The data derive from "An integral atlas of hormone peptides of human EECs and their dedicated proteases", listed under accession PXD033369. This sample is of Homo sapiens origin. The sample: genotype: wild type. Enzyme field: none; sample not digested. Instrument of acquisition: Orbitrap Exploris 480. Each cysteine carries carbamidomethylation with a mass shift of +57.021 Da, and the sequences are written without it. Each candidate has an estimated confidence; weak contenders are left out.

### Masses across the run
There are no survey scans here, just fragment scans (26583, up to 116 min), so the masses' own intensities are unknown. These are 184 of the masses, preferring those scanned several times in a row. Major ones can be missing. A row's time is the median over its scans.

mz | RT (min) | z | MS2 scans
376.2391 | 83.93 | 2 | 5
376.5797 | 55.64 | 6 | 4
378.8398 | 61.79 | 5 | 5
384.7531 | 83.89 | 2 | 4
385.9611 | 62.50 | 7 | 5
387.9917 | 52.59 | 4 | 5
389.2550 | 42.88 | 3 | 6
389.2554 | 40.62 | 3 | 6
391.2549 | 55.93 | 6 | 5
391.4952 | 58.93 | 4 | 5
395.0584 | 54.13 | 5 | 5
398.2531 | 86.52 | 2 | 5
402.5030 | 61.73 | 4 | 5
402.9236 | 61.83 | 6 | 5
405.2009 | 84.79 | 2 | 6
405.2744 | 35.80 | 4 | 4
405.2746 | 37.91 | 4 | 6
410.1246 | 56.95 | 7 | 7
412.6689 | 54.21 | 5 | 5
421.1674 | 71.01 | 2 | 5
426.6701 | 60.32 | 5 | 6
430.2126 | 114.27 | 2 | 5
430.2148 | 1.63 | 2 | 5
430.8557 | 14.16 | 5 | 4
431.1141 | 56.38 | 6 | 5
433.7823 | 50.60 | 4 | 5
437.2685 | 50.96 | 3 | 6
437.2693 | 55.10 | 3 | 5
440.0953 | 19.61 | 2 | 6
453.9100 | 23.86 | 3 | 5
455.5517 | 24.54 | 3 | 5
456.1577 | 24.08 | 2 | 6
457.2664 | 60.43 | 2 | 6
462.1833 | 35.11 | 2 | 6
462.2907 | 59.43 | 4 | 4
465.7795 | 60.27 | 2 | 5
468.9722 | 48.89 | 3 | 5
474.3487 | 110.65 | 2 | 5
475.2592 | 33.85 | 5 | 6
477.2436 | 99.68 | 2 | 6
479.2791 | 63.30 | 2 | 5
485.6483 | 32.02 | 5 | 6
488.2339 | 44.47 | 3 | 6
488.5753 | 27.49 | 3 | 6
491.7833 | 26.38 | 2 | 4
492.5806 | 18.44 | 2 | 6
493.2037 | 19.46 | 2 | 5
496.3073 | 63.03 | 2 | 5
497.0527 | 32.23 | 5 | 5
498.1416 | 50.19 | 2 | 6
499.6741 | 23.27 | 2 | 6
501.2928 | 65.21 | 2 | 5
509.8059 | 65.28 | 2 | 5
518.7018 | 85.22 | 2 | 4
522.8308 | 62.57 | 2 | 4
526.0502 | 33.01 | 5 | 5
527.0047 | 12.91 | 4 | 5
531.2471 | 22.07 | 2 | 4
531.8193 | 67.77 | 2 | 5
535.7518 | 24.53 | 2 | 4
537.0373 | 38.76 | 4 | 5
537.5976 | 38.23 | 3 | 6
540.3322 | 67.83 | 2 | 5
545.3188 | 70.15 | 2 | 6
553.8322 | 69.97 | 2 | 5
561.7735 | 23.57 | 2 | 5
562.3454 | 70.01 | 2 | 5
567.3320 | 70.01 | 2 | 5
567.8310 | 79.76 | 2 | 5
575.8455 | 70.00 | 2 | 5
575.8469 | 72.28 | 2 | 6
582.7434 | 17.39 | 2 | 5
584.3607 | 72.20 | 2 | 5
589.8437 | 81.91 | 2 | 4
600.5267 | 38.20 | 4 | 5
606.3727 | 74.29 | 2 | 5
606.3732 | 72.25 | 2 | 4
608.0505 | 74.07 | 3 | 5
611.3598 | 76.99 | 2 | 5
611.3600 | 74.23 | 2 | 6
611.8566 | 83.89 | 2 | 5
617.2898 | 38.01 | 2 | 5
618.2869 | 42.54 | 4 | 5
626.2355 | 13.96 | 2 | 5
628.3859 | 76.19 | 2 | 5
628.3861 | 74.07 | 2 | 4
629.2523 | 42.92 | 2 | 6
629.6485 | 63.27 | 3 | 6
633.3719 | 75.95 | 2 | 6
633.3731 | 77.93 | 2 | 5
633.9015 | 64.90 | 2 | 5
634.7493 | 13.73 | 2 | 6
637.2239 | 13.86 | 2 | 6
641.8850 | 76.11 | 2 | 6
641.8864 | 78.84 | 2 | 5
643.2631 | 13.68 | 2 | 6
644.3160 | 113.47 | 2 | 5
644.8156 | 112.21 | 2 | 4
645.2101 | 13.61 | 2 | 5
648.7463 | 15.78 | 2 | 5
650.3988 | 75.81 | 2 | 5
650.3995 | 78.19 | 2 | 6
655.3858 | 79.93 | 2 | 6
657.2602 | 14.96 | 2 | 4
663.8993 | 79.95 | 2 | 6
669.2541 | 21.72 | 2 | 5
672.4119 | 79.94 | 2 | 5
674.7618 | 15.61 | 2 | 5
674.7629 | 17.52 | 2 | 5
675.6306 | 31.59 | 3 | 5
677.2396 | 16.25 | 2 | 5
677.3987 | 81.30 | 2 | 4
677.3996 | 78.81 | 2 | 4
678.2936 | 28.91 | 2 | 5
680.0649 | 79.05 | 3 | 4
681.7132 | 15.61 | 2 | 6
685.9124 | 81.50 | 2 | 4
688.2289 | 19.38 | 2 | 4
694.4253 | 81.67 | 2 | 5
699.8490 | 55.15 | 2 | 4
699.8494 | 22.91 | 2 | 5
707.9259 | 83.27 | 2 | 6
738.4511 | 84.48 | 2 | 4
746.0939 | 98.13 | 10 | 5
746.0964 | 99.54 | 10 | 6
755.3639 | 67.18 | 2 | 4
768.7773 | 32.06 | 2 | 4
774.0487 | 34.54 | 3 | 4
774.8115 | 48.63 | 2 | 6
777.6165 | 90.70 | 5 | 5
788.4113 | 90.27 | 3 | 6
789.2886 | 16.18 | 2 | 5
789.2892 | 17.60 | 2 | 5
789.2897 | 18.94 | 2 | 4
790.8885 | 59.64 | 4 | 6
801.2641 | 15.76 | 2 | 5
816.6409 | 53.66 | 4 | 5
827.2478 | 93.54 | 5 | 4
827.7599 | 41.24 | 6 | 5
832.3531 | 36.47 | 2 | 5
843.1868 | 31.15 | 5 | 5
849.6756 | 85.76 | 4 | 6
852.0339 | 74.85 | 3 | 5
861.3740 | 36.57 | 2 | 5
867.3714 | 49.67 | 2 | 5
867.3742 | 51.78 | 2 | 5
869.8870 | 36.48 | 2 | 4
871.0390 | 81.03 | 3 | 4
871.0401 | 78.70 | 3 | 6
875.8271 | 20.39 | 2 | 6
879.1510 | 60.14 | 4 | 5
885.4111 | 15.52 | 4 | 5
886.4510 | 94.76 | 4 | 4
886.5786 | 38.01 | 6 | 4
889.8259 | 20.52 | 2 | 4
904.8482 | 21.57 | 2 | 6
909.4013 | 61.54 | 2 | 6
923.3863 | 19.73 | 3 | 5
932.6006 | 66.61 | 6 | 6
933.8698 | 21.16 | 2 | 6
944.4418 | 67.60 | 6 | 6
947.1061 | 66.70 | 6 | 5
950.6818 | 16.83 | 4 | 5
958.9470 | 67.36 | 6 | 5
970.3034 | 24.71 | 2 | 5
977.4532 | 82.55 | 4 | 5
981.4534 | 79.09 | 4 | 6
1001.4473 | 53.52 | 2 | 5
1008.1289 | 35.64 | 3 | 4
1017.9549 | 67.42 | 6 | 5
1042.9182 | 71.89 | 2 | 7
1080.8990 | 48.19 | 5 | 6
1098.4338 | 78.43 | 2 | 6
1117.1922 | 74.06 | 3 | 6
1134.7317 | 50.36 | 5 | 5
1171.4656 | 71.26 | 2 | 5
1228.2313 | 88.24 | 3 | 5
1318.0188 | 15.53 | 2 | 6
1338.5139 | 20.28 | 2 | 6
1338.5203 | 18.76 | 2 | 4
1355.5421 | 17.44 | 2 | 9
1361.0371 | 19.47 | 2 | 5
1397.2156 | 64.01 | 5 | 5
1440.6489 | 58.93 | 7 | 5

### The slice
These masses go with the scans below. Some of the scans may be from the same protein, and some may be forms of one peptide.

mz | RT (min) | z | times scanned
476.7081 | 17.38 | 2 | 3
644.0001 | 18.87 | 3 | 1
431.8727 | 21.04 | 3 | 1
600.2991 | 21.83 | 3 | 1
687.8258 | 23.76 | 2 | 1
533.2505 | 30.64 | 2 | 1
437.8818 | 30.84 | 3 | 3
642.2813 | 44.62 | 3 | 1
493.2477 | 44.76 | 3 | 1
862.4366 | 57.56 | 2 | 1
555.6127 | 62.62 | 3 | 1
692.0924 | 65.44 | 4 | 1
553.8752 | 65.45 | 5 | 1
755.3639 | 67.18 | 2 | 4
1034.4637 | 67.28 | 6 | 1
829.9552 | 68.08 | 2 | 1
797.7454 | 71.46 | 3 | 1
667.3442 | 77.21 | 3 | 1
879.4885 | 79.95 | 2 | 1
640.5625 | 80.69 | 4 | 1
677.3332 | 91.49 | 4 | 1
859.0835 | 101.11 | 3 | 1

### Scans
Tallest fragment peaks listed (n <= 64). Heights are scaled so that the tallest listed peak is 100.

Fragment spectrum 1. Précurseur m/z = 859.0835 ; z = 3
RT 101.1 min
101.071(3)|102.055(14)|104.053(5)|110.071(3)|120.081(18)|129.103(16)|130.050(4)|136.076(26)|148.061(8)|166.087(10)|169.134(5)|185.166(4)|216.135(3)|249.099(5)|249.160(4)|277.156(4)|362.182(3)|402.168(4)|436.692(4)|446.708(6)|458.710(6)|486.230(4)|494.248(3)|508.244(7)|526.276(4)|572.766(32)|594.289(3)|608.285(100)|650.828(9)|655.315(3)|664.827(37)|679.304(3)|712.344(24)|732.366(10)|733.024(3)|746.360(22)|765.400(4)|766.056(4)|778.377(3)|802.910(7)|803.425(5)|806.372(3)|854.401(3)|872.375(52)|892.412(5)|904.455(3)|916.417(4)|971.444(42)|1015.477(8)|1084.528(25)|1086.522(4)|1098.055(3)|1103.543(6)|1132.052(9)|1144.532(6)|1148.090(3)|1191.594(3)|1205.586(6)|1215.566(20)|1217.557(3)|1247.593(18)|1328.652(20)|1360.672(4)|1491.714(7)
Marked peaks: 101.071 Q immonium, 102.055 E immonium, 110.071 H immonium, 120.081 F immonium, 136.076 Y immonium, 166.087 y1, 249.099 b2, 249.160 int(LY-CO), 277.156 int(LY), 362.182 b3, 402.168 b7 2+, 436.692 y7 2+, 458.710 b8 2+, 486.230 y8 2+, 508.244 b9 2+, 526.276 y4, 572.766 b10 2+, 608.285 b11 2+, 655.315 y5, 664.827 b12 2+, 712.344 y6, 746.360 b13 2+, 802.910 b14 2+, 872.375 y7, 916.417 b8, 971.444 y8, 1015.477 b9, 1084.528 y9, 1103.543 b19 2+, 1132.052 b20 2+, 1144.532 b10, 1205.586 b21 2+, 1215.566 b11, 1247.593 y10, 1328.652 b12, 1360.672 y11, 1491.714 b13
Assignment: (-17.03)-QHLCGSHLVEALYLVCGERGFF [99%]
Protein: Insulin (INS, P01308) (or a close relative)

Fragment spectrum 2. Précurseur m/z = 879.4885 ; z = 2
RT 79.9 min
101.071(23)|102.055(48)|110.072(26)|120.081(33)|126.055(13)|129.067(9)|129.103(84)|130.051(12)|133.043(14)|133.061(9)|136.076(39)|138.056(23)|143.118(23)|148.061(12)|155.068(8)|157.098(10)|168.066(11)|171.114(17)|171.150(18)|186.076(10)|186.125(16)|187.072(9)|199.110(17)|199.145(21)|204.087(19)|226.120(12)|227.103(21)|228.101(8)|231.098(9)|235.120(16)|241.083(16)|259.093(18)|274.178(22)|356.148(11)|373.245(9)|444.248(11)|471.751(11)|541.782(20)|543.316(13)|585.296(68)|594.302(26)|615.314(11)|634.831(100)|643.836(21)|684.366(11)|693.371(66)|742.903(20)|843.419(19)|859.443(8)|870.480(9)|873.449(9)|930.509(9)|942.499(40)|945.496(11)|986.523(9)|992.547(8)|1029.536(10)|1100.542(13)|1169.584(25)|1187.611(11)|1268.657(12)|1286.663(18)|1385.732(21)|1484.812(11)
Marked peaks: 101.071 Q immonium, 157.098 y2-H2O, 171.150 int(VV-CO), 186.125 int(GK), 199.145 int(VV), 274.178 y3, 373.245 y4, 471.751 b9 2+, 541.782 b11-H2O 2+, 585.296 b12-H2O 2+, 594.302 b12 2+, 615.314 b6, 634.831 b13-H2O 2+, 643.836 b13 2+, 684.366 b14-H2O 2+, 693.371 b14 2+, 742.903 b15 2+, 843.419 b8, 870.480 parent-H2O 2+, 942.499 b9, 1029.536 b10, 1169.584 b12-H2O, 1187.611 b12, 1268.657 b13-H2O, 1286.663 b13, 1385.732 b14, 1484.812 b15
Assignment: DSGKQVDLVSASVVVVGV [99%]
Protein: Nectin-4 (NECTIN4, Q96NY8)

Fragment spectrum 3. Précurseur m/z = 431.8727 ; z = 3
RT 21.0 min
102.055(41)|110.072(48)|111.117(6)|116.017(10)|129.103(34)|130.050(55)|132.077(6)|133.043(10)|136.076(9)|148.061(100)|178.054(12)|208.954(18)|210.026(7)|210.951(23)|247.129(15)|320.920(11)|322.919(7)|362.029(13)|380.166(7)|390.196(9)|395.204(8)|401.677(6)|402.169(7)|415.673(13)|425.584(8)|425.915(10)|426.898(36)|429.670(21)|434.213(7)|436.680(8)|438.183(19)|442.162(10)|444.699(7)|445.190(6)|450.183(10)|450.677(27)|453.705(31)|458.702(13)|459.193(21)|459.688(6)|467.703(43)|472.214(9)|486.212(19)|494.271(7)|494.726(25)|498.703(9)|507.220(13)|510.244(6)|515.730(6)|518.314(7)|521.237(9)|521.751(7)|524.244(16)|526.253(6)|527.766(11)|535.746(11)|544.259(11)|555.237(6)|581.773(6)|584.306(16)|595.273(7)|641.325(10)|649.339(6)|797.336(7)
Marked peaks: 102.055 E immonium, 110.072 H immonium, 130.050 y1-H2O, 133.043 C(cam) immonium, 148.061 y1, 247.129 y2, 380.166 b3, 395.204 int(GSHL), 459.193 b8-NH3 2+, 467.703 b8 2+, 515.730 b9-NH3 2+, 524.244 b9 2+, 526.253 y9 2+, 581.773 y10-NH3 2+, 584.306 y5, 641.325 y6, 797.336 b7
Assignment: NQHLCGSHLVE [99%]
Protein: Insulin (INS, P01308) (or a close relative)

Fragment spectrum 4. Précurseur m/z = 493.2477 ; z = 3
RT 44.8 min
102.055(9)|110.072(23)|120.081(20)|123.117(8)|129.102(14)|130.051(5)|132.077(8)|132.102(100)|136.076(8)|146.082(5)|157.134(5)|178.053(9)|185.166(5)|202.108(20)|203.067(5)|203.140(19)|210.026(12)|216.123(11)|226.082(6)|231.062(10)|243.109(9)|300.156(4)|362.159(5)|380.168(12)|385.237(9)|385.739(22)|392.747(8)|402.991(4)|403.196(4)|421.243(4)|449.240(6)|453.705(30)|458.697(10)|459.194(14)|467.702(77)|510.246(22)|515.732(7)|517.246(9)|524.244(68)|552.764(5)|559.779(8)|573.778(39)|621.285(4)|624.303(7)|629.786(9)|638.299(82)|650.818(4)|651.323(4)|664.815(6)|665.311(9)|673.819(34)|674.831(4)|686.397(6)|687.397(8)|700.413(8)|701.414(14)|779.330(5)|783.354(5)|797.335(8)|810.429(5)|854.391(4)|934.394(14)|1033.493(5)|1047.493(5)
Relative to scan 3, this peptide measures about 184.12 Da heavier. Shared peaks include scan 3's b3, b7, b8 2+ and b9 2+.
Marked peaks: 102.055 E immonium, 110.072 H immonium, 132.102 y1, 203.140 y2, 226.082 b2-NH3, 243.109 b2, 300.156 int(VEA), 362.159 b3-H2O, 380.168 b3, 458.697 b8-H2O 2+, 459.194 b8-NH3 2+, 467.702 b8 2+, 515.732 b9-NH3 2+, 524.244 b9 2+, 573.778 b10 2+, 629.786 b11-NH3 2+, 638.299 b11 2+, 664.815 b12-H2O 2+, 665.311 b12-NH3 2+, 673.819 b12 2+, 779.330 b7-H2O, 797.335 b7, 934.394 b8
Assignment: NQHLCGSHLVEAL [99%]
Protein: Insulin (INS, P01308) (or a close relative)

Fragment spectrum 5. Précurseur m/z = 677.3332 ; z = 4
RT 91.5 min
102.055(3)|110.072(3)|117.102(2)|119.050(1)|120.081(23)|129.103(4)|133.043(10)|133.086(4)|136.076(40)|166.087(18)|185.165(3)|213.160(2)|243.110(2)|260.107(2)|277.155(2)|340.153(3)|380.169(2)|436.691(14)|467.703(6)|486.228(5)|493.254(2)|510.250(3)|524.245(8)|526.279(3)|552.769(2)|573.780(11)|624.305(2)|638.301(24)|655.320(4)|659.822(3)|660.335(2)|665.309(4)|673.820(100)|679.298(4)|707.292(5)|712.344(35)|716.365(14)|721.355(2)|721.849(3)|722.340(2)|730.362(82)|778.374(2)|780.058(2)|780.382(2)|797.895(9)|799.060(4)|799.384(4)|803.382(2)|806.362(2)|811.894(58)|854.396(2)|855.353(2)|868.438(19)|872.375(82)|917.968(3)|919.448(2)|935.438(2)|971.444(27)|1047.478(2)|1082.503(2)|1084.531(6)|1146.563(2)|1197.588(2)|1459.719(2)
Against scan 4, this peptide measures about 1228.58 Da heavier. The peaks in common include scan 4's b2, b3, b8 2+, b9 2+, b10 2+, b11 2+ and b12 2+.
Marked peaks: 102.055 E immonium, 110.072 H immonium, 120.081 F immonium, 133.043 C(cam) immonium, 136.076 Y immonium, 166.087 y1, 185.165 int(LV-CO), 213.160 int(LV), 243.110 b2, 260.107 int(VC), 277.155 int(LY), 380.169 b3, 436.691 y7 2+, 467.703 b8 2+, 486.228 y8 2+, 493.254 b4, 524.245 b9 2+, 526.279 y4, 573.780 b10 2+, 624.305 y10 2+, 638.301 b11 2+, 655.320 y5, 665.309 b12-NH3 2+, 673.820 b12 2+, 712.344 y6, 716.365 y12 2+, 721.355 b13-H2O 2+, 721.849 b13-NH3 2+, 730.362 b13 2+, 803.382 b14-NH3 2+, 811.894 b14 2+, 855.353 y7-NH3, 868.438 b15 2+, 872.375 y7, 917.968 b16 2+, 971.444 y8, 1047.478 b9, 1082.503 b19-NH3 2+, 1084.531 y9, 1197.588 b21 2+, 1459.719 b13
Assignment: NQHLCGSHLVEALYLVCGERGFF [99%]
Protein: Insulin (INS, P01308) (or a close relative)

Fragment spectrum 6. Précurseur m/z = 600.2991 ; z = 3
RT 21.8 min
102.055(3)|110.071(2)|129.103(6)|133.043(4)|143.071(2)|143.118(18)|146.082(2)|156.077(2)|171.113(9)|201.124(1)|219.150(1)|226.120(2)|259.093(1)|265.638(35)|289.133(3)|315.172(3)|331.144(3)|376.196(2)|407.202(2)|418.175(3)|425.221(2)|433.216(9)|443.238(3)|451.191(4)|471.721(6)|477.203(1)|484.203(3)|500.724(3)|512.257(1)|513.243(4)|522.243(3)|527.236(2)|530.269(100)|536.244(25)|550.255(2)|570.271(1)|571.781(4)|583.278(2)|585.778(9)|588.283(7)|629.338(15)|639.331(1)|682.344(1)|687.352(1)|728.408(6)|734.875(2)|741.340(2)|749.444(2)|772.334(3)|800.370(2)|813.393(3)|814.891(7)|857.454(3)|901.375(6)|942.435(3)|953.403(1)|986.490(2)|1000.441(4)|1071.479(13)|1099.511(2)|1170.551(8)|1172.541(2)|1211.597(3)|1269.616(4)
Marked peaks: 102.055 E immonium, 133.043 C(cam) immonium, 143.118 a2, 171.113 b2, 226.120 int(PQ), 259.093 int(EE), 265.638 y6 2+, 289.133 int(CK), 315.172 y7 2+, 331.144 b3, 376.196 y4, 407.202 b7 2+, 418.175 int(CKE), 433.216 y5, 471.721 b8 2+, 484.203 int(EPQE), 512.257 y6-H2O, 513.243 y6-NH3, 527.236 b9-H2O 2+, 530.269 y6, 536.244 b9 2+, 570.271 b5-H2O, 583.278 int(PQEEV), 585.778 b10 2+, 588.283 b5, 629.338 y7, 682.344 int(PQEEVV), 728.408 y8, 734.875 y14 2+, 813.393 b7, 814.891 y15 2+, 857.454 y9, 942.435 b8, 986.490 y10, 1071.479 b9, 1170.551 b10, 1211.597 y12, 1269.616 b11
Assignment: AVCKEPQEEVVPGGGRS [99%]
Protein: Tachykinin-3 (TAC3, Q9UHF0)

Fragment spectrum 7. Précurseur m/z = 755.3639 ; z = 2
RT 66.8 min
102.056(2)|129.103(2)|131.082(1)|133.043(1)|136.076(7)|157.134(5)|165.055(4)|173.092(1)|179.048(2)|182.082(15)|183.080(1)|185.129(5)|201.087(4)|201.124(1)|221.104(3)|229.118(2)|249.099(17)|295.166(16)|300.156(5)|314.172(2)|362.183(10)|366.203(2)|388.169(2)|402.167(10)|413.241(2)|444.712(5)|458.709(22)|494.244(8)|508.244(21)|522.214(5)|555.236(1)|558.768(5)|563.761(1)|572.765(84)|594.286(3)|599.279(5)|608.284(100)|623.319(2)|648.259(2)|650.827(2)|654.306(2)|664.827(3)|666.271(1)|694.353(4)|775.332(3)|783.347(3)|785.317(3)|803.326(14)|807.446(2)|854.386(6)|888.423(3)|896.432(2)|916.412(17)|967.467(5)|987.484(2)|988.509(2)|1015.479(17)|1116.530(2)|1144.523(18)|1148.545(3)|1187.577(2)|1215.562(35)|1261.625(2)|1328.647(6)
Relative to scan 1, this peptide measures about 1065.52 Da lighter. Shared peaks include that scan's b9, b9 2+, b10, b10 2+, b11, b11 2+, b12 and b12 2+. Moved by the same mass: that scan's y10 to 182.082 (y1 here).
Marked peaks: 102.056 E immonium, 133.043 C(cam) immonium, 136.076 Y immonium, 157.134 int(AL-CO), 173.092 int(EA-CO), 182.082 y1, 185.129 int(AL), 201.087 int(EA), 201.124 int(VE-CO), 221.104 a2, 229.118 int(VE), 249.099 b2, 295.166 y2, 300.156 int(VEA), 314.172 int(EAL), 362.183 b3, 366.203 y3, 402.167 b7 2+, 413.241 int(LVEA), 458.709 b8 2+, 508.244 b9 2+, 522.214 b4, 563.761 b10-H2O 2+, 572.765 b10 2+, 599.279 b11-H2O 2+, 608.284 b11 2+, 648.259 b6-H2O, 664.827 b12 2+, 666.271 b6, 775.332 a7, 785.317 b7-H2O, 803.326 b7, 916.412 b8, 987.484 a9, 988.509 y9, 1015.479 b9, 1116.530 a10, 1144.523 b10, 1148.545 y10, 1215.562 b11, 1261.625 y11, 1328.647 b12
Assignment: (-17.03)-QHLCGSHLVEALY [99%]
Protein: Insulin (INS, P01308) (or a close relative)

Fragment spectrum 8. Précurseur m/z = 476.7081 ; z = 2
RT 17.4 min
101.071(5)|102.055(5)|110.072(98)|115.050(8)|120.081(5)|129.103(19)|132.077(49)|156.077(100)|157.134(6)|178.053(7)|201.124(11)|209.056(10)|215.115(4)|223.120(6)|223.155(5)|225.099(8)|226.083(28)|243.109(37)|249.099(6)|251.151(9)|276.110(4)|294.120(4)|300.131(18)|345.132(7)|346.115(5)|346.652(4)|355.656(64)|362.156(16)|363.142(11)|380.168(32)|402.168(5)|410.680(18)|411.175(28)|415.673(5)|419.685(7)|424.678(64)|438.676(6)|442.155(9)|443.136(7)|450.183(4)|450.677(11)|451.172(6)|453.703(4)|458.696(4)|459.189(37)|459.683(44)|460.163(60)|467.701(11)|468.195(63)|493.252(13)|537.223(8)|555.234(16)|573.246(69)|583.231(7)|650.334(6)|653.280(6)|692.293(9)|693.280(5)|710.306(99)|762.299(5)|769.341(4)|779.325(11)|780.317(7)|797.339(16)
Relative to scan 3, this peptide measures about 341.19 Da lighter. Shared peaks include scan 3's b3 and b7. Shifted by that mass: that scan's y6 to 300.131 (y3 here).
Marked peaks: 101.071 Q immonium, 110.072 H immonium, 156.077 y1, 215.115 a2, 223.155 int(HL-CO), 225.099 b2-H2O, 226.083 b2-NH3, 243.109 b2, 251.151 int(HL), 300.131 y3, 346.652 b6-H2O 2+, 355.656 b6 2+, 362.156 b3-H2O, 363.142 b3-NH3, 380.168 b3, 410.680 y7-H2O 2+, 411.175 y7-NH3 2+, 419.685 y7 2+, 442.155 y4-H2O, 460.163 y4, 467.701 parent-H2O 2+, 468.195 parent-NH3 2+, 493.252 b4, 555.234 y5-H2O, 573.246 y5, 653.280 b5, 692.293 b6-H2O, 693.280 b6-NH3, 710.306 b6, 769.341 a7, 779.325 b7-H2O, 780.317 b7-NH3, 797.339 b7
Assignment: NQHLCGSH [99%]
Protein: Insulin (INS, P01308) (or a close relative)

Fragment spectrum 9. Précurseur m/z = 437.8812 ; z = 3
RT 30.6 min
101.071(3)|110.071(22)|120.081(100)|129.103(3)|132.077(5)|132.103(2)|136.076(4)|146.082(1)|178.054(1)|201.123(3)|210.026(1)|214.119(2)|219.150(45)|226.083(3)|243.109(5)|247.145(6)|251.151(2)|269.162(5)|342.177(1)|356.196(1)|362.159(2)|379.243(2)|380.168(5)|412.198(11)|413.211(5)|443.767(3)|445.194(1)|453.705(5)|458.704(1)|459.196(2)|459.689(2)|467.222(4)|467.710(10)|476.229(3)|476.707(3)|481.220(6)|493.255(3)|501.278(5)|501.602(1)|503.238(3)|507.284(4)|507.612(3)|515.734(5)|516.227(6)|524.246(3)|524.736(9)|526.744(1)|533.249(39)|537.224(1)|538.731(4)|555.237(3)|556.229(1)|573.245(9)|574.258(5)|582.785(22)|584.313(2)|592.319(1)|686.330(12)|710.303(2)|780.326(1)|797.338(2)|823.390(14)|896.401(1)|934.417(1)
Marked peaks: 101.071 Q immonium, 110.071 H immonium, 120.081 F immonium, 132.103 y1, 214.119 int(VN), 219.150 a2, 243.109 int(NQ), 247.145 b2, 251.151 y2-H2O, 269.162 y2, 342.177 int(VNQ), 356.196 y3, 380.168 int(NQH), 412.198 y7 2+, 413.211 y4, 467.222 y8-H2O 2+, 467.710 y8-NH3 2+, 476.229 y8 2+, 493.255 int(NQHL), 524.246 y9-H2O 2+, 524.736 y9-NH3 2+, 533.249 y9 2+, 555.237 y5-H2O, 573.245 y5, 582.785 y10 2+, 686.330 y6, 823.390 y7, 934.417 y8-NH3
Assignment: FVNQHLCGSHL [99%]
Protein: Insulin (INS, P01308) (or a close relative)

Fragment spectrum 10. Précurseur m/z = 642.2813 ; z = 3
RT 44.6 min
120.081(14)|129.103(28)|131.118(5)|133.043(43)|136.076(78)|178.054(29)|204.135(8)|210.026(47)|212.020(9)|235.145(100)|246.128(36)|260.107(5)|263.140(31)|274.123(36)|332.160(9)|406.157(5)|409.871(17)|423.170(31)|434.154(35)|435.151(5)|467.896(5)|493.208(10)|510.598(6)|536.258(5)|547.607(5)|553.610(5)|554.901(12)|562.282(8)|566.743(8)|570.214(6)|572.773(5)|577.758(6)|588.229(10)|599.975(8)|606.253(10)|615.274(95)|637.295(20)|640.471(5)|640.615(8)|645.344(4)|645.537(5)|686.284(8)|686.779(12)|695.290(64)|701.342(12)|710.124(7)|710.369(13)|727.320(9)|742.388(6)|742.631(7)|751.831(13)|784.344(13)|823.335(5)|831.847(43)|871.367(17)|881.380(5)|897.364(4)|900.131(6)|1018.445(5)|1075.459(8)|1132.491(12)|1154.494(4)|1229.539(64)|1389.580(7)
Marked peaks: 120.081 F immonium, 133.043 C(cam) immonium, 136.076 Y immonium, 204.135 y2, 235.145 a2, 246.128 int(CL-CO), 260.107 int(VC), 263.140 b2, 274.123 int(CL), 423.170 b3, 434.154 int(CLC), 493.208 y4, 536.258 b4, 554.901 y15 3+, 566.743 y11 2+, 615.274 y12 2+, 686.284 y13-H2O 2+, 686.779 y13-NH3 2+, 695.290 y13 2+, 727.320 y6, 751.831 y14 2+, 784.344 y7, 823.335 y15-NH3 2+, 831.847 y15 2+, 871.367 y8, 881.380 y16 2+, 1018.445 y9, 1075.459 y10, 1132.491 y11, 1229.539 y12, 1389.580 y13
Assignment: YVCLCPGGFSGPHCEKG [99%]
Protein: Agrin (AGRN, O00468)

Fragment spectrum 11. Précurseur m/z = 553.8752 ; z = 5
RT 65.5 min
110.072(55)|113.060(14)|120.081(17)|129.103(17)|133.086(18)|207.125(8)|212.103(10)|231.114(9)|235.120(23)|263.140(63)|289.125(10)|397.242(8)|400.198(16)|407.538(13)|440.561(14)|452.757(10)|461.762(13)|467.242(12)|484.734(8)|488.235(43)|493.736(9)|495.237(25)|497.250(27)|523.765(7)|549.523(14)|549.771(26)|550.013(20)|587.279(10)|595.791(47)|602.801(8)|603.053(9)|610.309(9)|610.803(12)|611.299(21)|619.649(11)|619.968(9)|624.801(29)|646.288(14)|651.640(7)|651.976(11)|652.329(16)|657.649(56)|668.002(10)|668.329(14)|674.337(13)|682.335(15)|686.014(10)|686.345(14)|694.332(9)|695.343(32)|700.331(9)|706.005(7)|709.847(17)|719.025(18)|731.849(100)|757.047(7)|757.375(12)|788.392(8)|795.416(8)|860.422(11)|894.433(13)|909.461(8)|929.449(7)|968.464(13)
Marked peaks: 110.072 H immonium, 120.081 F immonium, 207.125 int(HP-CO), 212.103 int(NP), 231.114 a2, 235.120 int(HP), 263.140 y2, 400.198 y3, 467.242 a4, 488.235 b12 3+, 495.237 b4, 497.250 y4, 523.765 y9 2+, 587.279 y11-NH3 2+, 595.791 y11 2+, 611.299 y5, 624.801 b10 2+, 652.329 y12 2+, 657.649 b17 3+, 674.337 b11 2+, 682.335 y6, 695.343 b18 3+, 709.847 y13 2+, 719.025 b19 3+, 731.849 b12 2+, 757.047 b20 3+, 757.375 b20 3+ isotope, 788.392 b13 2+, 795.416 y7, 860.422 b15 2+, 909.461 y8
Assignment: (-17.03)-QFVHPEHRSFVDLSGHNLANPHPF [99%]
Protein: Calsyntenin-1 (CLSTN1, O94985)

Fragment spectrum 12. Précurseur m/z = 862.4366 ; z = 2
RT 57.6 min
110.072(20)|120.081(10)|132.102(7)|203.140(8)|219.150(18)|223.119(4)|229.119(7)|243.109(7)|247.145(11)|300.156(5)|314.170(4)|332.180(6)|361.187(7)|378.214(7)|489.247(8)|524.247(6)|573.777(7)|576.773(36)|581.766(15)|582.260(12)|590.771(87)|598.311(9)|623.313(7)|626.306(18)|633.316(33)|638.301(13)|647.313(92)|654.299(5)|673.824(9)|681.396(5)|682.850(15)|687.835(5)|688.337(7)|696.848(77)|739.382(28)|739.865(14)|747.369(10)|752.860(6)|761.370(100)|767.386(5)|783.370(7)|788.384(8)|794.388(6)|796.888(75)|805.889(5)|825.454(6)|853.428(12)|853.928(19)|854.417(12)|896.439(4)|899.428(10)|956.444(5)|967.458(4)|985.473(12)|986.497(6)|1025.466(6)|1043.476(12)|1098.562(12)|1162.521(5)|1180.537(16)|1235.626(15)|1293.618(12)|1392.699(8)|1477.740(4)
Against scan 4, the neutral mass is about 246.14 Da heavier. The peaks in common include that scan's y1 and y2. Shifted by that mass, divided by the ion's charge: scan 4's b2 to 489.247 (b4 here), b3 to 626.306 (b5 here), b7 to 1043.476 (b9 here), b8 to 1180.537 (b10 here), b8 2+ to 590.771 (b10 2+ here).
Marked peaks: 110.072 H immonium, 120.081 F immonium, 132.102 y1, 203.140 y2, 219.150 a2, 229.119 int(VE), 243.109 int(NQ), 247.145 b2, 300.156 int(VEA), 314.170 y3-H2O, 332.180 y3, 361.187 b3, 489.247 b4, 581.766 b10-H2O 2+, 582.260 b10-NH3 2+, 590.771 b10 2+, 598.311 a5, 626.306 b5, 647.313 b11 2+, 681.396 y6, 688.337 b12-NH3 2+, 696.848 b12 2+, 752.860 b13-NH3 2+, 761.370 b13 2+, 796.888 b14 2+, 825.454 y8, 853.428 parent-H2O 2+, 853.928 parent-NH3 2+, 899.428 b7, 956.444 b8, 985.473 y9, 1025.466 b9-H2O, 1043.476 b9, 1098.562 y10, 1162.521 b10-H2O, 1180.537 b10, 1235.626 y11, 1293.618 b11, 1392.699 b12
Assignment: FVNQHLCGSHLVEAL [99%]
Protein: Insulin (INS, P01308) (or a close relative)

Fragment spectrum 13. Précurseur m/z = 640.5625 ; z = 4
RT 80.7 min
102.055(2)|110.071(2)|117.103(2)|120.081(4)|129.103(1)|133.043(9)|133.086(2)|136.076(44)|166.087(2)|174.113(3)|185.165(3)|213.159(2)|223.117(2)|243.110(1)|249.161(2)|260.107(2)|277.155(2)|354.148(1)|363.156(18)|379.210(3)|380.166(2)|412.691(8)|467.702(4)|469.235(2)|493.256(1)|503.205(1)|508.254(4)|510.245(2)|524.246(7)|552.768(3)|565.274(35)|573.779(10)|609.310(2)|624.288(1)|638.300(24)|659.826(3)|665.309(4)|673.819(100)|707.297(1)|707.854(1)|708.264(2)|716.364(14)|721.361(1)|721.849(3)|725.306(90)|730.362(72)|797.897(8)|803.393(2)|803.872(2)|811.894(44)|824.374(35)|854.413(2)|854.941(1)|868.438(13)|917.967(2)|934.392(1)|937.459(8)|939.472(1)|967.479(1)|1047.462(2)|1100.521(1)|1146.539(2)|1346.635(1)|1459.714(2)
Against scan 5, the neutral mass is about 147.08 Da lighter. The peaks in common include scan 5's b11 2+, b12 2+, b13, b13 2+, b14 2+, b15 2+, b16 2+ and y1. Shifted by that mass, divided by the ion's charge: scan 5's y6 to 565.274 (y5 here), y7 to 725.306 (y6 here), y7 2+ to 363.156 (y6 2+ here), y8 to 824.374 (y7 here), y8 2+ to 412.691 (y7 2+ here).
Marked peaks: 102.055 E immonium, 110.071 H immonium, 120.081 F immonium, 133.043 C(cam) immonium, 136.076 Y immonium, 166.087 y1, 185.165 int(LV-CO), 213.159 int(LV), 243.110 b2, 249.161 int(LY-CO), 260.107 int(VC), 277.155 int(LY), 354.148 y6-H2O 2+, 363.156 y6 2+, 379.210 y3, 380.166 b3, 412.691 y7 2+, 467.702 b8 2+, 469.235 y8 2+, 493.256 b4, 503.205 int(CGER), 508.254 y4, 524.246 b9 2+, 565.274 y5, 573.779 b10 2+, 638.300 b11 2+, 665.309 b12-NH3 2+, 673.819 b12 2+, 707.297 y6-H2O, 721.361 b13-H2O 2+, 721.849 b13-NH3 2+, 725.306 y6, 730.362 b13 2+, 811.894 b14 2+, 824.374 y7, 868.438 b15 2+, 917.967 b16 2+, 934.392 b8, 937.459 y8, 1100.521 y9, 1346.635 b12, 1459.714 b13
Assignment: NQHLCGSHLVEALYLVCGERGF [99%]
Protein: Insulin (INS, P01308) (or a close relative)

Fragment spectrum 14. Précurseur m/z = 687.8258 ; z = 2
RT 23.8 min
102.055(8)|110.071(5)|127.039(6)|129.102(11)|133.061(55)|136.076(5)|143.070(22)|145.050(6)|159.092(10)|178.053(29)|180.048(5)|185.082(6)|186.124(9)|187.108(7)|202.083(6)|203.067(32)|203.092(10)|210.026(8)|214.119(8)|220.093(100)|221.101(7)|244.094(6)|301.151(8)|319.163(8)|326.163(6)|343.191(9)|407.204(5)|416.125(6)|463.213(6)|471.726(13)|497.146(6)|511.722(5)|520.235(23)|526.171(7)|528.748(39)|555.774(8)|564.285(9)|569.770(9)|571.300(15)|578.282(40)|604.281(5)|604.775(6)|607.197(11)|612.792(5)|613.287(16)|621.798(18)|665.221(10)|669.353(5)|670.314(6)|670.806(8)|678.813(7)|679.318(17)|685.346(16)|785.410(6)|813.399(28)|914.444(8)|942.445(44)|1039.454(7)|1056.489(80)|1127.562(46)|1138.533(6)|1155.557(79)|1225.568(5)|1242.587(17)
Marked peaks: 102.055 E immonium, 133.061 y1, 159.092 W immonium, 186.124 int(NV-CO), 187.108 int(VS), 202.083 y2-H2O, 203.067 y2-NH3, 214.119 int(NV), 220.093 y2, 244.094 int(EN), 301.151 y3-H2O, 319.163 y3, 326.163 b2-NH3, 343.191 b2, 407.204 b6 2+, 463.213 b7-NH3 2+, 471.726 b7 2+, 520.235 b8-NH3 2+, 528.748 b8 2+, 569.770 b9-NH3 2+, 571.300 b4, 578.282 b9 2+, 612.792 b10-H2O 2+, 613.287 b10-NH3 2+, 621.798 b10 2+, 678.813 parent-H2O 2+, 679.318 parent-NH3 2+, 685.346 b5, 785.410 a6, 813.399 b6, 914.444 a7, 942.445 b7, 1039.454 b8-NH3, 1056.489 b8, 1127.562 a9, 1138.533 b9-NH3, 1155.557 b9, 1225.568 b10-NH3, 1242.587 b10
Assignment: WRVENQENVSN [99%]
Protein: Adenylyl cyclase-associated protein 1 (CAP1, Q01518)

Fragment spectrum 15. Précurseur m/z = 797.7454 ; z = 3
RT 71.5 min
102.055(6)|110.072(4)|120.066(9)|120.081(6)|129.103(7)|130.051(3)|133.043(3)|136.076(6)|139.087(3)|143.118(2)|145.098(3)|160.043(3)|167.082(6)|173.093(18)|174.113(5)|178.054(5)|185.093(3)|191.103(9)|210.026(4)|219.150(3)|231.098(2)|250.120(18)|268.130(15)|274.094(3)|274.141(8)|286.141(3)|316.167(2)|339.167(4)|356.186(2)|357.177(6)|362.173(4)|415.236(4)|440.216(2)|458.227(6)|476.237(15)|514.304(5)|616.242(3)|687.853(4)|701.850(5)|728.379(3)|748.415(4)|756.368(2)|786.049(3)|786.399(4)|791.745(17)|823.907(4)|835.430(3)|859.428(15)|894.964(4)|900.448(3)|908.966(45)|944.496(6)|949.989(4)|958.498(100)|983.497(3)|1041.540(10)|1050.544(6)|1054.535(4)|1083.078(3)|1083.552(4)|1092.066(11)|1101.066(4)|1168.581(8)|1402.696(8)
Marked peaks: 102.055 y1-H2O, 110.072 H immonium, 120.066 y1, 120.081 F immonium, 167.082 int(PS-H2O), 173.093 y2-H2O, 185.093 int(PS), 191.103 y2, 219.150 a2, 268.130 int(PST-H2O), 274.141 y3-H2O, 286.141 int(PST), 316.167 int(PFA), 357.177 int(PSTA), 362.173 b3, 415.236 int(PFAV), 458.227 y5-H2O, 476.237 y5, 514.304 int(PFAVV), 701.850 b13 2+, 728.379 a7, 756.368 b7, 791.745 parent-H2O 3+, 823.907 b15 2+, 859.428 b16 2+, 900.448 b17-NH3 2+, 908.966 b17 2+, 949.989 b18-NH3 2+, 958.498 b18 2+, 983.497 b9, 1041.540 b20-H2O 2+, 1050.544 b20 2+, 1054.535 b10, 1092.066 b21-H2O 2+, 1101.066 b21 2+, 1168.581 b11, 1402.696 b13
Assignment: FVDLSGHNLANPHPFAVVPSTAT [99%]
Protein: Calsyntenin-1 (CLSTN1, O94985)

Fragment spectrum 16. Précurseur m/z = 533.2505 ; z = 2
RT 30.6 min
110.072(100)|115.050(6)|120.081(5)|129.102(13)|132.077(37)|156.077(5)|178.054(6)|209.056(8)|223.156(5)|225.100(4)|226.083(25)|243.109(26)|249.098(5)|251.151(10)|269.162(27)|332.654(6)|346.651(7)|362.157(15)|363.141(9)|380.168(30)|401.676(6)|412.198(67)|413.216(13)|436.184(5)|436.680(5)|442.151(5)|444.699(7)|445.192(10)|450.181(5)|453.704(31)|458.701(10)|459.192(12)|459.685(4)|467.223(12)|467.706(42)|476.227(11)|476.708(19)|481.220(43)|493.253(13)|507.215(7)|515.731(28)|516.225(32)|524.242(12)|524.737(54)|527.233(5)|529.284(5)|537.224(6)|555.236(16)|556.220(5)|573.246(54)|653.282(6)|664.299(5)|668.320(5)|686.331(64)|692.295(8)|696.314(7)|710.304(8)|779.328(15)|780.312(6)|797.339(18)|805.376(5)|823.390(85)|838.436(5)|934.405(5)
Relative to scan 8, the neutral mass is about 113.08 Da heavier. The peaks in common include that scan's b2, b3, b4, b5, b6 and b7. Shifted by that mass, divided by the ion's charge: that scan's y1 to 269.162 (y2 here), y3 to 413.216 (y4 here), y4 to 573.246 (y5 here), y5 to 686.331 (y6 here), y7 2+ to 476.227 (y8 2+ here).
Marked peaks: 110.072 H immonium, 225.100 b2-H2O, 226.083 b2-NH3, 243.109 b2, 251.151 y2-H2O, 269.162 y2, 346.651 b6-H2O 2+, 362.157 b3-H2O, 363.141 b3-NH3, 380.168 b3, 412.198 y7 2+, 413.216 y4, 442.151 int(CGSH), 458.701 b8-H2O 2+, 459.192 b8-NH3 2+, 467.223 y8-H2O 2+, 467.706 b8 2+, 476.227 y8 2+, 493.253 b4, 524.242 parent-H2O 2+, 524.737 parent-NH3 2+, 555.236 y5-H2O, 573.246 y5, 653.282 b5, 668.320 y6-H2O, 686.331 y6, 692.295 b6-H2O, 710.304 b6, 779.328 b7-H2O, 780.312 b7-NH3, 797.339 b7, 805.376 y7-H2O, 823.390 y7, 934.405 b8
Assignment: NQHLCGSHL [99%]
Protein: Insulin (INS, P01308) (or a close relative)

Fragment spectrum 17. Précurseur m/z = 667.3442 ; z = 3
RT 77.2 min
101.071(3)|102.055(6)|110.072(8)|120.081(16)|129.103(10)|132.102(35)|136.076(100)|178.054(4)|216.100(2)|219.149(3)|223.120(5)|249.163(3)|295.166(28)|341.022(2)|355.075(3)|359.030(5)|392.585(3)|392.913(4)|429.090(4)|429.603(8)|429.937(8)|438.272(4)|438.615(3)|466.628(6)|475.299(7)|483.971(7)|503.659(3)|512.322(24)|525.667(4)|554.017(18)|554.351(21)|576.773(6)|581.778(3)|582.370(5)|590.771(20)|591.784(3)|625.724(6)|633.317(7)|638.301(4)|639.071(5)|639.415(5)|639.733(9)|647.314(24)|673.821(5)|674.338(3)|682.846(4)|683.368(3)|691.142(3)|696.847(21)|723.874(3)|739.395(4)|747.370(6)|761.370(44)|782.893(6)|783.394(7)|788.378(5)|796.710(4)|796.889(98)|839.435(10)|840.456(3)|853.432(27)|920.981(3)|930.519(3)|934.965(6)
Relative to scan 12, the neutral mass is about 276.15 Da heavier. Recurring here: that scan's b10 2+, b11 2+, b12 2+, b13 2+, b14 2+ and y1.
Marked peaks: 101.071 Q immonium, 102.055 E immonium, 110.072 H immonium, 120.081 F immonium, 132.102 y1, 136.076 Y immonium, 219.149 a2, 295.166 y2, 590.771 b10 2+, 647.314 b11 2+, 696.847 b12 2+, 739.395 b6, 761.370 b13 2+, 788.378 b14-NH3 2+, 796.889 b14 2+, 853.432 b15 2+, 934.965 b16 2+
Assignment: FVNQHLCGSHLVEALYL [99%]
Protein: Insulin (INS, P01308) (or a close relative)

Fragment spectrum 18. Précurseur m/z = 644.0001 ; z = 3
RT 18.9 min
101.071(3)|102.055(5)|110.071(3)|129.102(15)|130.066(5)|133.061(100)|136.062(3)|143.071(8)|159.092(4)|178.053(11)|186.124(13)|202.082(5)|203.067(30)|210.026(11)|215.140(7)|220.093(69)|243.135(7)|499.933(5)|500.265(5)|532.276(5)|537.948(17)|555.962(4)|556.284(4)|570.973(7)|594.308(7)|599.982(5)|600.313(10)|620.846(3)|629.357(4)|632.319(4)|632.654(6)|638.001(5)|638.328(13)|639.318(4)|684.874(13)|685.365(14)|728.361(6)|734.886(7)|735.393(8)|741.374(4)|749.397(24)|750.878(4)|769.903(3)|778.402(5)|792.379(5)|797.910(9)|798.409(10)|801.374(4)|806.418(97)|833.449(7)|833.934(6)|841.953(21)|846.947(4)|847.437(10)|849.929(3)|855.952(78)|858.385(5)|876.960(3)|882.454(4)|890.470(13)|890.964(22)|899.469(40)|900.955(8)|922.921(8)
Relative to scan 14, this peptide measures about 555.34 Da heavier. Shared peaks include that scan's y1 and y2. Moved by the same mass, divided by the ion's charge: that scan's b6 2+ to 684.874 (b11 2+ here), b7 2+ to 749.397 (b12 2+ here), b8 2+ to 806.418 (b13 2+ here), b9 2+ to 855.952 (b14 2+ here), b10 2+ to 899.469 (b15 2+ here).
Marked peaks: 101.071 Q immonium, 102.055 E immonium, 133.061 y1, 159.092 W immonium, 186.124 int(GK), 202.082 y2-H2O, 203.067 y2-NH3, 215.140 a2, 220.093 y2, 243.135 b2, 620.846 b10 2+, 638.001 parent-H2O 3+, 638.328 parent-NH3 3+, 684.874 b11 2+, 749.397 b12 2+, 797.910 b13-NH3 2+, 798.409 b13-NH3 2+ isotope, 806.418 b13 2+, 846.947 b14-H2O 2+, 847.437 b14-NH3 2+, 855.952 b14 2+, 890.470 b15-H2O 2+, 890.964 b15-H2O 2+ isotope, 899.469 b15 2+
Assignment: LEGKKWRVENQENVSN [90%]
Protein: Adenylyl cyclase-associated protein 1 (CAP1, Q01518)

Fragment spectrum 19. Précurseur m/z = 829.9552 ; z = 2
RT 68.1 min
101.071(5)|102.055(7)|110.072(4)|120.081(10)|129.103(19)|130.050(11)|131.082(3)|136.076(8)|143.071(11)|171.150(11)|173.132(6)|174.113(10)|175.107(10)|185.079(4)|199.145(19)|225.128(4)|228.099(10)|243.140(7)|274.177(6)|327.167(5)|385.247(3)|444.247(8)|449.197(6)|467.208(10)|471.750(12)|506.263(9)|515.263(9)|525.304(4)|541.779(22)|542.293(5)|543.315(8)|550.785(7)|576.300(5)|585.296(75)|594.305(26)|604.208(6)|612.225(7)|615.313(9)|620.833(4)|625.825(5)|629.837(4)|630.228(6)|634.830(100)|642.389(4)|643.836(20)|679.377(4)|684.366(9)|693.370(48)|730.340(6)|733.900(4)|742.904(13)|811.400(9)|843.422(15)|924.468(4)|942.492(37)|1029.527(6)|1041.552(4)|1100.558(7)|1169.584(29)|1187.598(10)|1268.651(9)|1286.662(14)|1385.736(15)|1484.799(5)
Compared with scan 2, this peptide measures about 99.07 Da lighter. Recurring here: that scan's b12, b12 2+, b13, b13 2+, b14, b14 2+, b15 and b15 2+. Moved by the same mass: that scan's y3 to 175.107 (y2 here), y4 to 274.177 (y3 here).
Marked peaks: 101.071 Q immonium, 171.150 int(VV-CO), 175.107 y2, 199.145 int(VV), 274.177 y3, 385.247 int(SVVV), 471.750 b9 2+, 506.263 b10-H2O 2+, 515.263 b10 2+, 541.779 b11-H2O 2+, 550.785 b11 2+, 585.296 b12-H2O 2+, 594.305 b12 2+, 615.313 b6, 634.830 b13-H2O 2+, 643.836 b13 2+, 684.366 b14-H2O 2+, 693.370 b14 2+, 730.340 b7, 733.900 b15-H2O 2+, 742.904 b15 2+, 843.422 b8, 942.492 b9, 1029.527 b10, 1100.558 b11, 1169.584 b12-H2O, 1187.598 b12, 1268.651 b13-H2O, 1286.662 b13, 1385.736 b14, 1484.799 b15
Assignment: DSGKQVDLVSASVVVVG [99%]
Protein: Nectin-4 (NECTIN4, Q96NY8)

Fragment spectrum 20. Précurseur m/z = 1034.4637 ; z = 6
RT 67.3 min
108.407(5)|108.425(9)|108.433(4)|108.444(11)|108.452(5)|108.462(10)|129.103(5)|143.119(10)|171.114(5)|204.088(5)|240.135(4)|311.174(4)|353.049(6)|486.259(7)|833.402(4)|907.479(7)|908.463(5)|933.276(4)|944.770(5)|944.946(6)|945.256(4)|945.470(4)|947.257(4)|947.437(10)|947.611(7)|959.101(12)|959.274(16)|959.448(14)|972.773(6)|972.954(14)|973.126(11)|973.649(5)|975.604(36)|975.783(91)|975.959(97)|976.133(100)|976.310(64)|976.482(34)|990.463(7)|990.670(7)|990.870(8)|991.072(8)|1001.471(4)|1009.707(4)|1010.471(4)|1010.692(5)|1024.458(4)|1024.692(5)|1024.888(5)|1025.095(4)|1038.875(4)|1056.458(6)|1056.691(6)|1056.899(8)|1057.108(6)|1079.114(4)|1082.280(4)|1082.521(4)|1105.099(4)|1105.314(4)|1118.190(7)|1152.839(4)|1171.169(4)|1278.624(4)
Marked peaks: none made
Assignment: unassigned

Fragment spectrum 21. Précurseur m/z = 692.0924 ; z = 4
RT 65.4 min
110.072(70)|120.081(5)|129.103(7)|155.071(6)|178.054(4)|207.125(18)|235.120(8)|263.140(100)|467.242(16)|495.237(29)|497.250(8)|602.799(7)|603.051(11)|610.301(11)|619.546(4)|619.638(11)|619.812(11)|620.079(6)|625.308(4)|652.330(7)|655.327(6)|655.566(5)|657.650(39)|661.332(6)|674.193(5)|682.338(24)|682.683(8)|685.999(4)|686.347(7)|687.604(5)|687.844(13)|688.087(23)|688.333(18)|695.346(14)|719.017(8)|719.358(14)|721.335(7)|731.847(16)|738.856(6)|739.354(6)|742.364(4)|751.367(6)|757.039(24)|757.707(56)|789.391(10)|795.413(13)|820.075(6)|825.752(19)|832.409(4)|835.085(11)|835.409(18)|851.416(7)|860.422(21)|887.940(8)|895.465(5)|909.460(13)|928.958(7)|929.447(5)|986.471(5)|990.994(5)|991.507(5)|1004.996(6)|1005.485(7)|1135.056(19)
Same neutral mass as scan 11, in a different charge state and at about the same time. Recurring here: scan 11's b19 3+, b20 3+, y2, y4, y6, y7, y8 and y12 2+.
Marked peaks: 110.072 H immonium, 120.081 F immonium, 207.125 int(HP-CO), 235.120 int(HP), 263.140 y2, 467.242 a4, 495.237 b4, 497.250 y4, 602.799 y21 4+, 603.051 y21 4+ isotope, 619.638 b16 3+, 652.330 y12 2+, 657.650 b17 3+, 682.338 y6, 687.604 parent-H2O 4+, 687.844 parent-NH3 4+, 695.346 b18 3+, 719.017 b19 3+, 719.358 b19 3+ isotope, 721.335 b6, 731.847 b12 2+, 757.039 b20 3+, 757.707 y20 3+, 789.391 b21 3+, 795.413 y7, 835.085 b22 3+, 851.416 b15-H2O 2+, 860.422 b15 2+, 909.460 y8, 928.958 b16 2+, 1135.056 b20 2+
Assignment: (-17.03)-QFVHPEHRSFVDLSGHNLANPHPF [90%]
Protein: Calsyntenin-1 (CLSTN1, O94985)

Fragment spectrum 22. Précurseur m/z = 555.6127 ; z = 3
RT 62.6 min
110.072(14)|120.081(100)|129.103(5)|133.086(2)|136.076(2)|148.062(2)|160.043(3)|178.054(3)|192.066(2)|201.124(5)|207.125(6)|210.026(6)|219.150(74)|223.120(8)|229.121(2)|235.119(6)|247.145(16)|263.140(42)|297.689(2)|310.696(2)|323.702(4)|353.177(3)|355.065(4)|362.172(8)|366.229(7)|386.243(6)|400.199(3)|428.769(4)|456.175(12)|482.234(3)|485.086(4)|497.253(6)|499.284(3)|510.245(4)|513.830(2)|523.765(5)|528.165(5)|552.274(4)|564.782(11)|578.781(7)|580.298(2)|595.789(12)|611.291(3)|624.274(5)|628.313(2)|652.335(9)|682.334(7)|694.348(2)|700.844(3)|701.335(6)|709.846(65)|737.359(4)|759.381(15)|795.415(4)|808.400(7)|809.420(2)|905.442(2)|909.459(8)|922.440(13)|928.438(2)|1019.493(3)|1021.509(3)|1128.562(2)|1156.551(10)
Against scan 11, the neutral mass is about 1100.52 Da lighter. Recurring here: that scan's y5, y6, y7, y8, y9 2+, y11 2+, y12 2+ and y13 2+.
Marked peaks: 110.072 H immonium, 120.081 F immonium, 201.124 int(LS), 207.125 int(PH-CO), 219.150 a2, 229.121 int(DL), 235.119 int(PH), 247.145 b2, 263.140 y2, 362.172 b3, 400.199 y3, 497.253 y4, 523.765 y9 2+, 552.274 y10 2+, 595.789 y11 2+, 611.291 y5, 652.335 y12 2+, 682.334 y6, 700.844 y13-H2O 2+, 701.335 y13-NH3 2+, 709.846 y13 2+, 759.381 y14 2+, 795.415 y7, 909.459 y8
Assignment: FVDLSGHNLANPHPF [99%]
Protein: Calsyntenin-1 (CLSTN1, O94985)

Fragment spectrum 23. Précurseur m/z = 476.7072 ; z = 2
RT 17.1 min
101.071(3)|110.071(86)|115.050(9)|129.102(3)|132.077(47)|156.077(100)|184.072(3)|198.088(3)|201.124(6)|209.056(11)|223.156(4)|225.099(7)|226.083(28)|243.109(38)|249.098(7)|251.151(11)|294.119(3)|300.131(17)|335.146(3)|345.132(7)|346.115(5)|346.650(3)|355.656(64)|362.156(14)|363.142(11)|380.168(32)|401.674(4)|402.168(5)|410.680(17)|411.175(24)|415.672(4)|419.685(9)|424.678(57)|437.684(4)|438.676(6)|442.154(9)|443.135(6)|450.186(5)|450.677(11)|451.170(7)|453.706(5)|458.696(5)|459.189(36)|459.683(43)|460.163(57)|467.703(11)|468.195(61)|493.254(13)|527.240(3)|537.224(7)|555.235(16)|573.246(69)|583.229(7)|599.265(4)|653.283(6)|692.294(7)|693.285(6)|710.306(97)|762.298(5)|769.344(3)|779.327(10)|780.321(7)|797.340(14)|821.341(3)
The same precursor as scan 8 and at about the same time. The peaks in common include scan 8's b6, b6 2+, b7, y1, y3, y4, y5 and y7 2+.
Marked peaks: 101.071 Q immonium, 110.071 H immonium, 156.077 y1, 223.156 int(HL-CO), 225.099 b2-H2O, 226.083 b2-NH3, 243.109 b2, 251.151 int(HL), 300.131 y3, 346.650 b6-H2O 2+, 355.656 b6 2+, 362.156 b3-H2O, 363.142 b3-NH3, 380.168 b3, 410.680 y7-H2O 2+, 411.175 y7-NH3 2+, 419.685 y7 2+, 442.154 y4-H2O, 460.163 y4, 467.703 parent-H2O 2+, 468.195 parent-NH3 2+, 493.254 b4, 555.235 y5-H2O, 573.246 y5, 653.283 b5, 692.294 b6-H2O, 693.285 b6-NH3, 710.306 b6, 769.344 a7, 779.327 b7-H2O, 797.340 b7, 821.341 y7-NH3
Assignment: NQHLCGSH [99%]
Protein: Insulin (INS, P01308) (or a close relative)

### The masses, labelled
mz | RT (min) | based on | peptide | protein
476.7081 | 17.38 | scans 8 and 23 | NQHLCGSH | INS (or a close relative)
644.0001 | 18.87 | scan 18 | LEGKKWRVENQENVSN | CAP1
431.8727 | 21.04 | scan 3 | NQHLCGSHLVE | INS (or a close relative)
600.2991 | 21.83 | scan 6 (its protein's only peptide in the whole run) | AVCKEPQEEVVPGGGRS | TAC3 (rests on one peptide)
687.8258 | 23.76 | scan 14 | WRVENQENVSN | CAP1
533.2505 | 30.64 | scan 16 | NQHLCGSHL | INS (or a close relative)
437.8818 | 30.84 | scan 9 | FVNQHLCGSHL | INS (or a close relative)
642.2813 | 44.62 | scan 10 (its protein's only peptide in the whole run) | YVCLCPGGFSGPHCEKG | AGRN (rests on one peptide)
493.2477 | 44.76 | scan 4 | NQHLCGSHLVEAL | INS (or a close relative)
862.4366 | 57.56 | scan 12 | FVNQHLCGSHLVEAL | INS (or a close relative)
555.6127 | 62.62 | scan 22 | FVDLSGHNLANPHPF | CLSTN1
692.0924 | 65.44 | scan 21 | (-17.03)-QFVHPEHRSFVDLSGHNLANPHPF | CLSTN1
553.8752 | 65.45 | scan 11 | (-17.03)-QFVHPEHRSFVDLSGHNLANPHPF | CLSTN1
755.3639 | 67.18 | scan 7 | (-17.03)-QHLCGSHLVEALY | INS (or a close relative)
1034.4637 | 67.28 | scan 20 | unknown | -
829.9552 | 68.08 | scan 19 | DSGKQVDLVSASVVVVG | NECTIN4
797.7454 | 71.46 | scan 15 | FVDLSGHNLANPHPFAVVPSTAT | CLSTN1
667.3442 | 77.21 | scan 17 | FVNQHLCGSHLVEALYL | INS (or a close relative)
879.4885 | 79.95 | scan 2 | DSGKQVDLVSASVVVVGV | NECTIN4
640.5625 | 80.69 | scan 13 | NQHLCGSHLVEALYLVCGERGF | INS (or a close relative)
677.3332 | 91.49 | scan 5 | NQHLCGSHLVEALYLVCGERGFF | INS (or a close relative)
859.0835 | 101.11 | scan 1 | (-17.03)-QHLCGSHLVEALYLVCGERGFF | INS (or a close relative)

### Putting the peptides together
- Scans 1, 3, 4, 5, 7, 8, 9, 12, 13, 16, 17 and 23: 11 peptides of Insulin (INS, P01308). These scans cover residues 25-49 of its 110 residues. Each could also come from a close relative.
- Scans 2 and 19: 2 peptides of Nectin-4 (NECTIN4, Q96NY8). These scans cover residues 338-355 of its 510 residues.
- Scans 11, 15, 21 and 22: 3 peptides of Calsyntenin-1 (CLSTN1, O94985). These scans cover residues 830-861 of its 981 residues.
- Scans 14 and 18: 2 peptides of Adenylyl cyclase-associated protein 1 (CAP1, Q01518). These scans cover residues 324-339 of its 475 residues.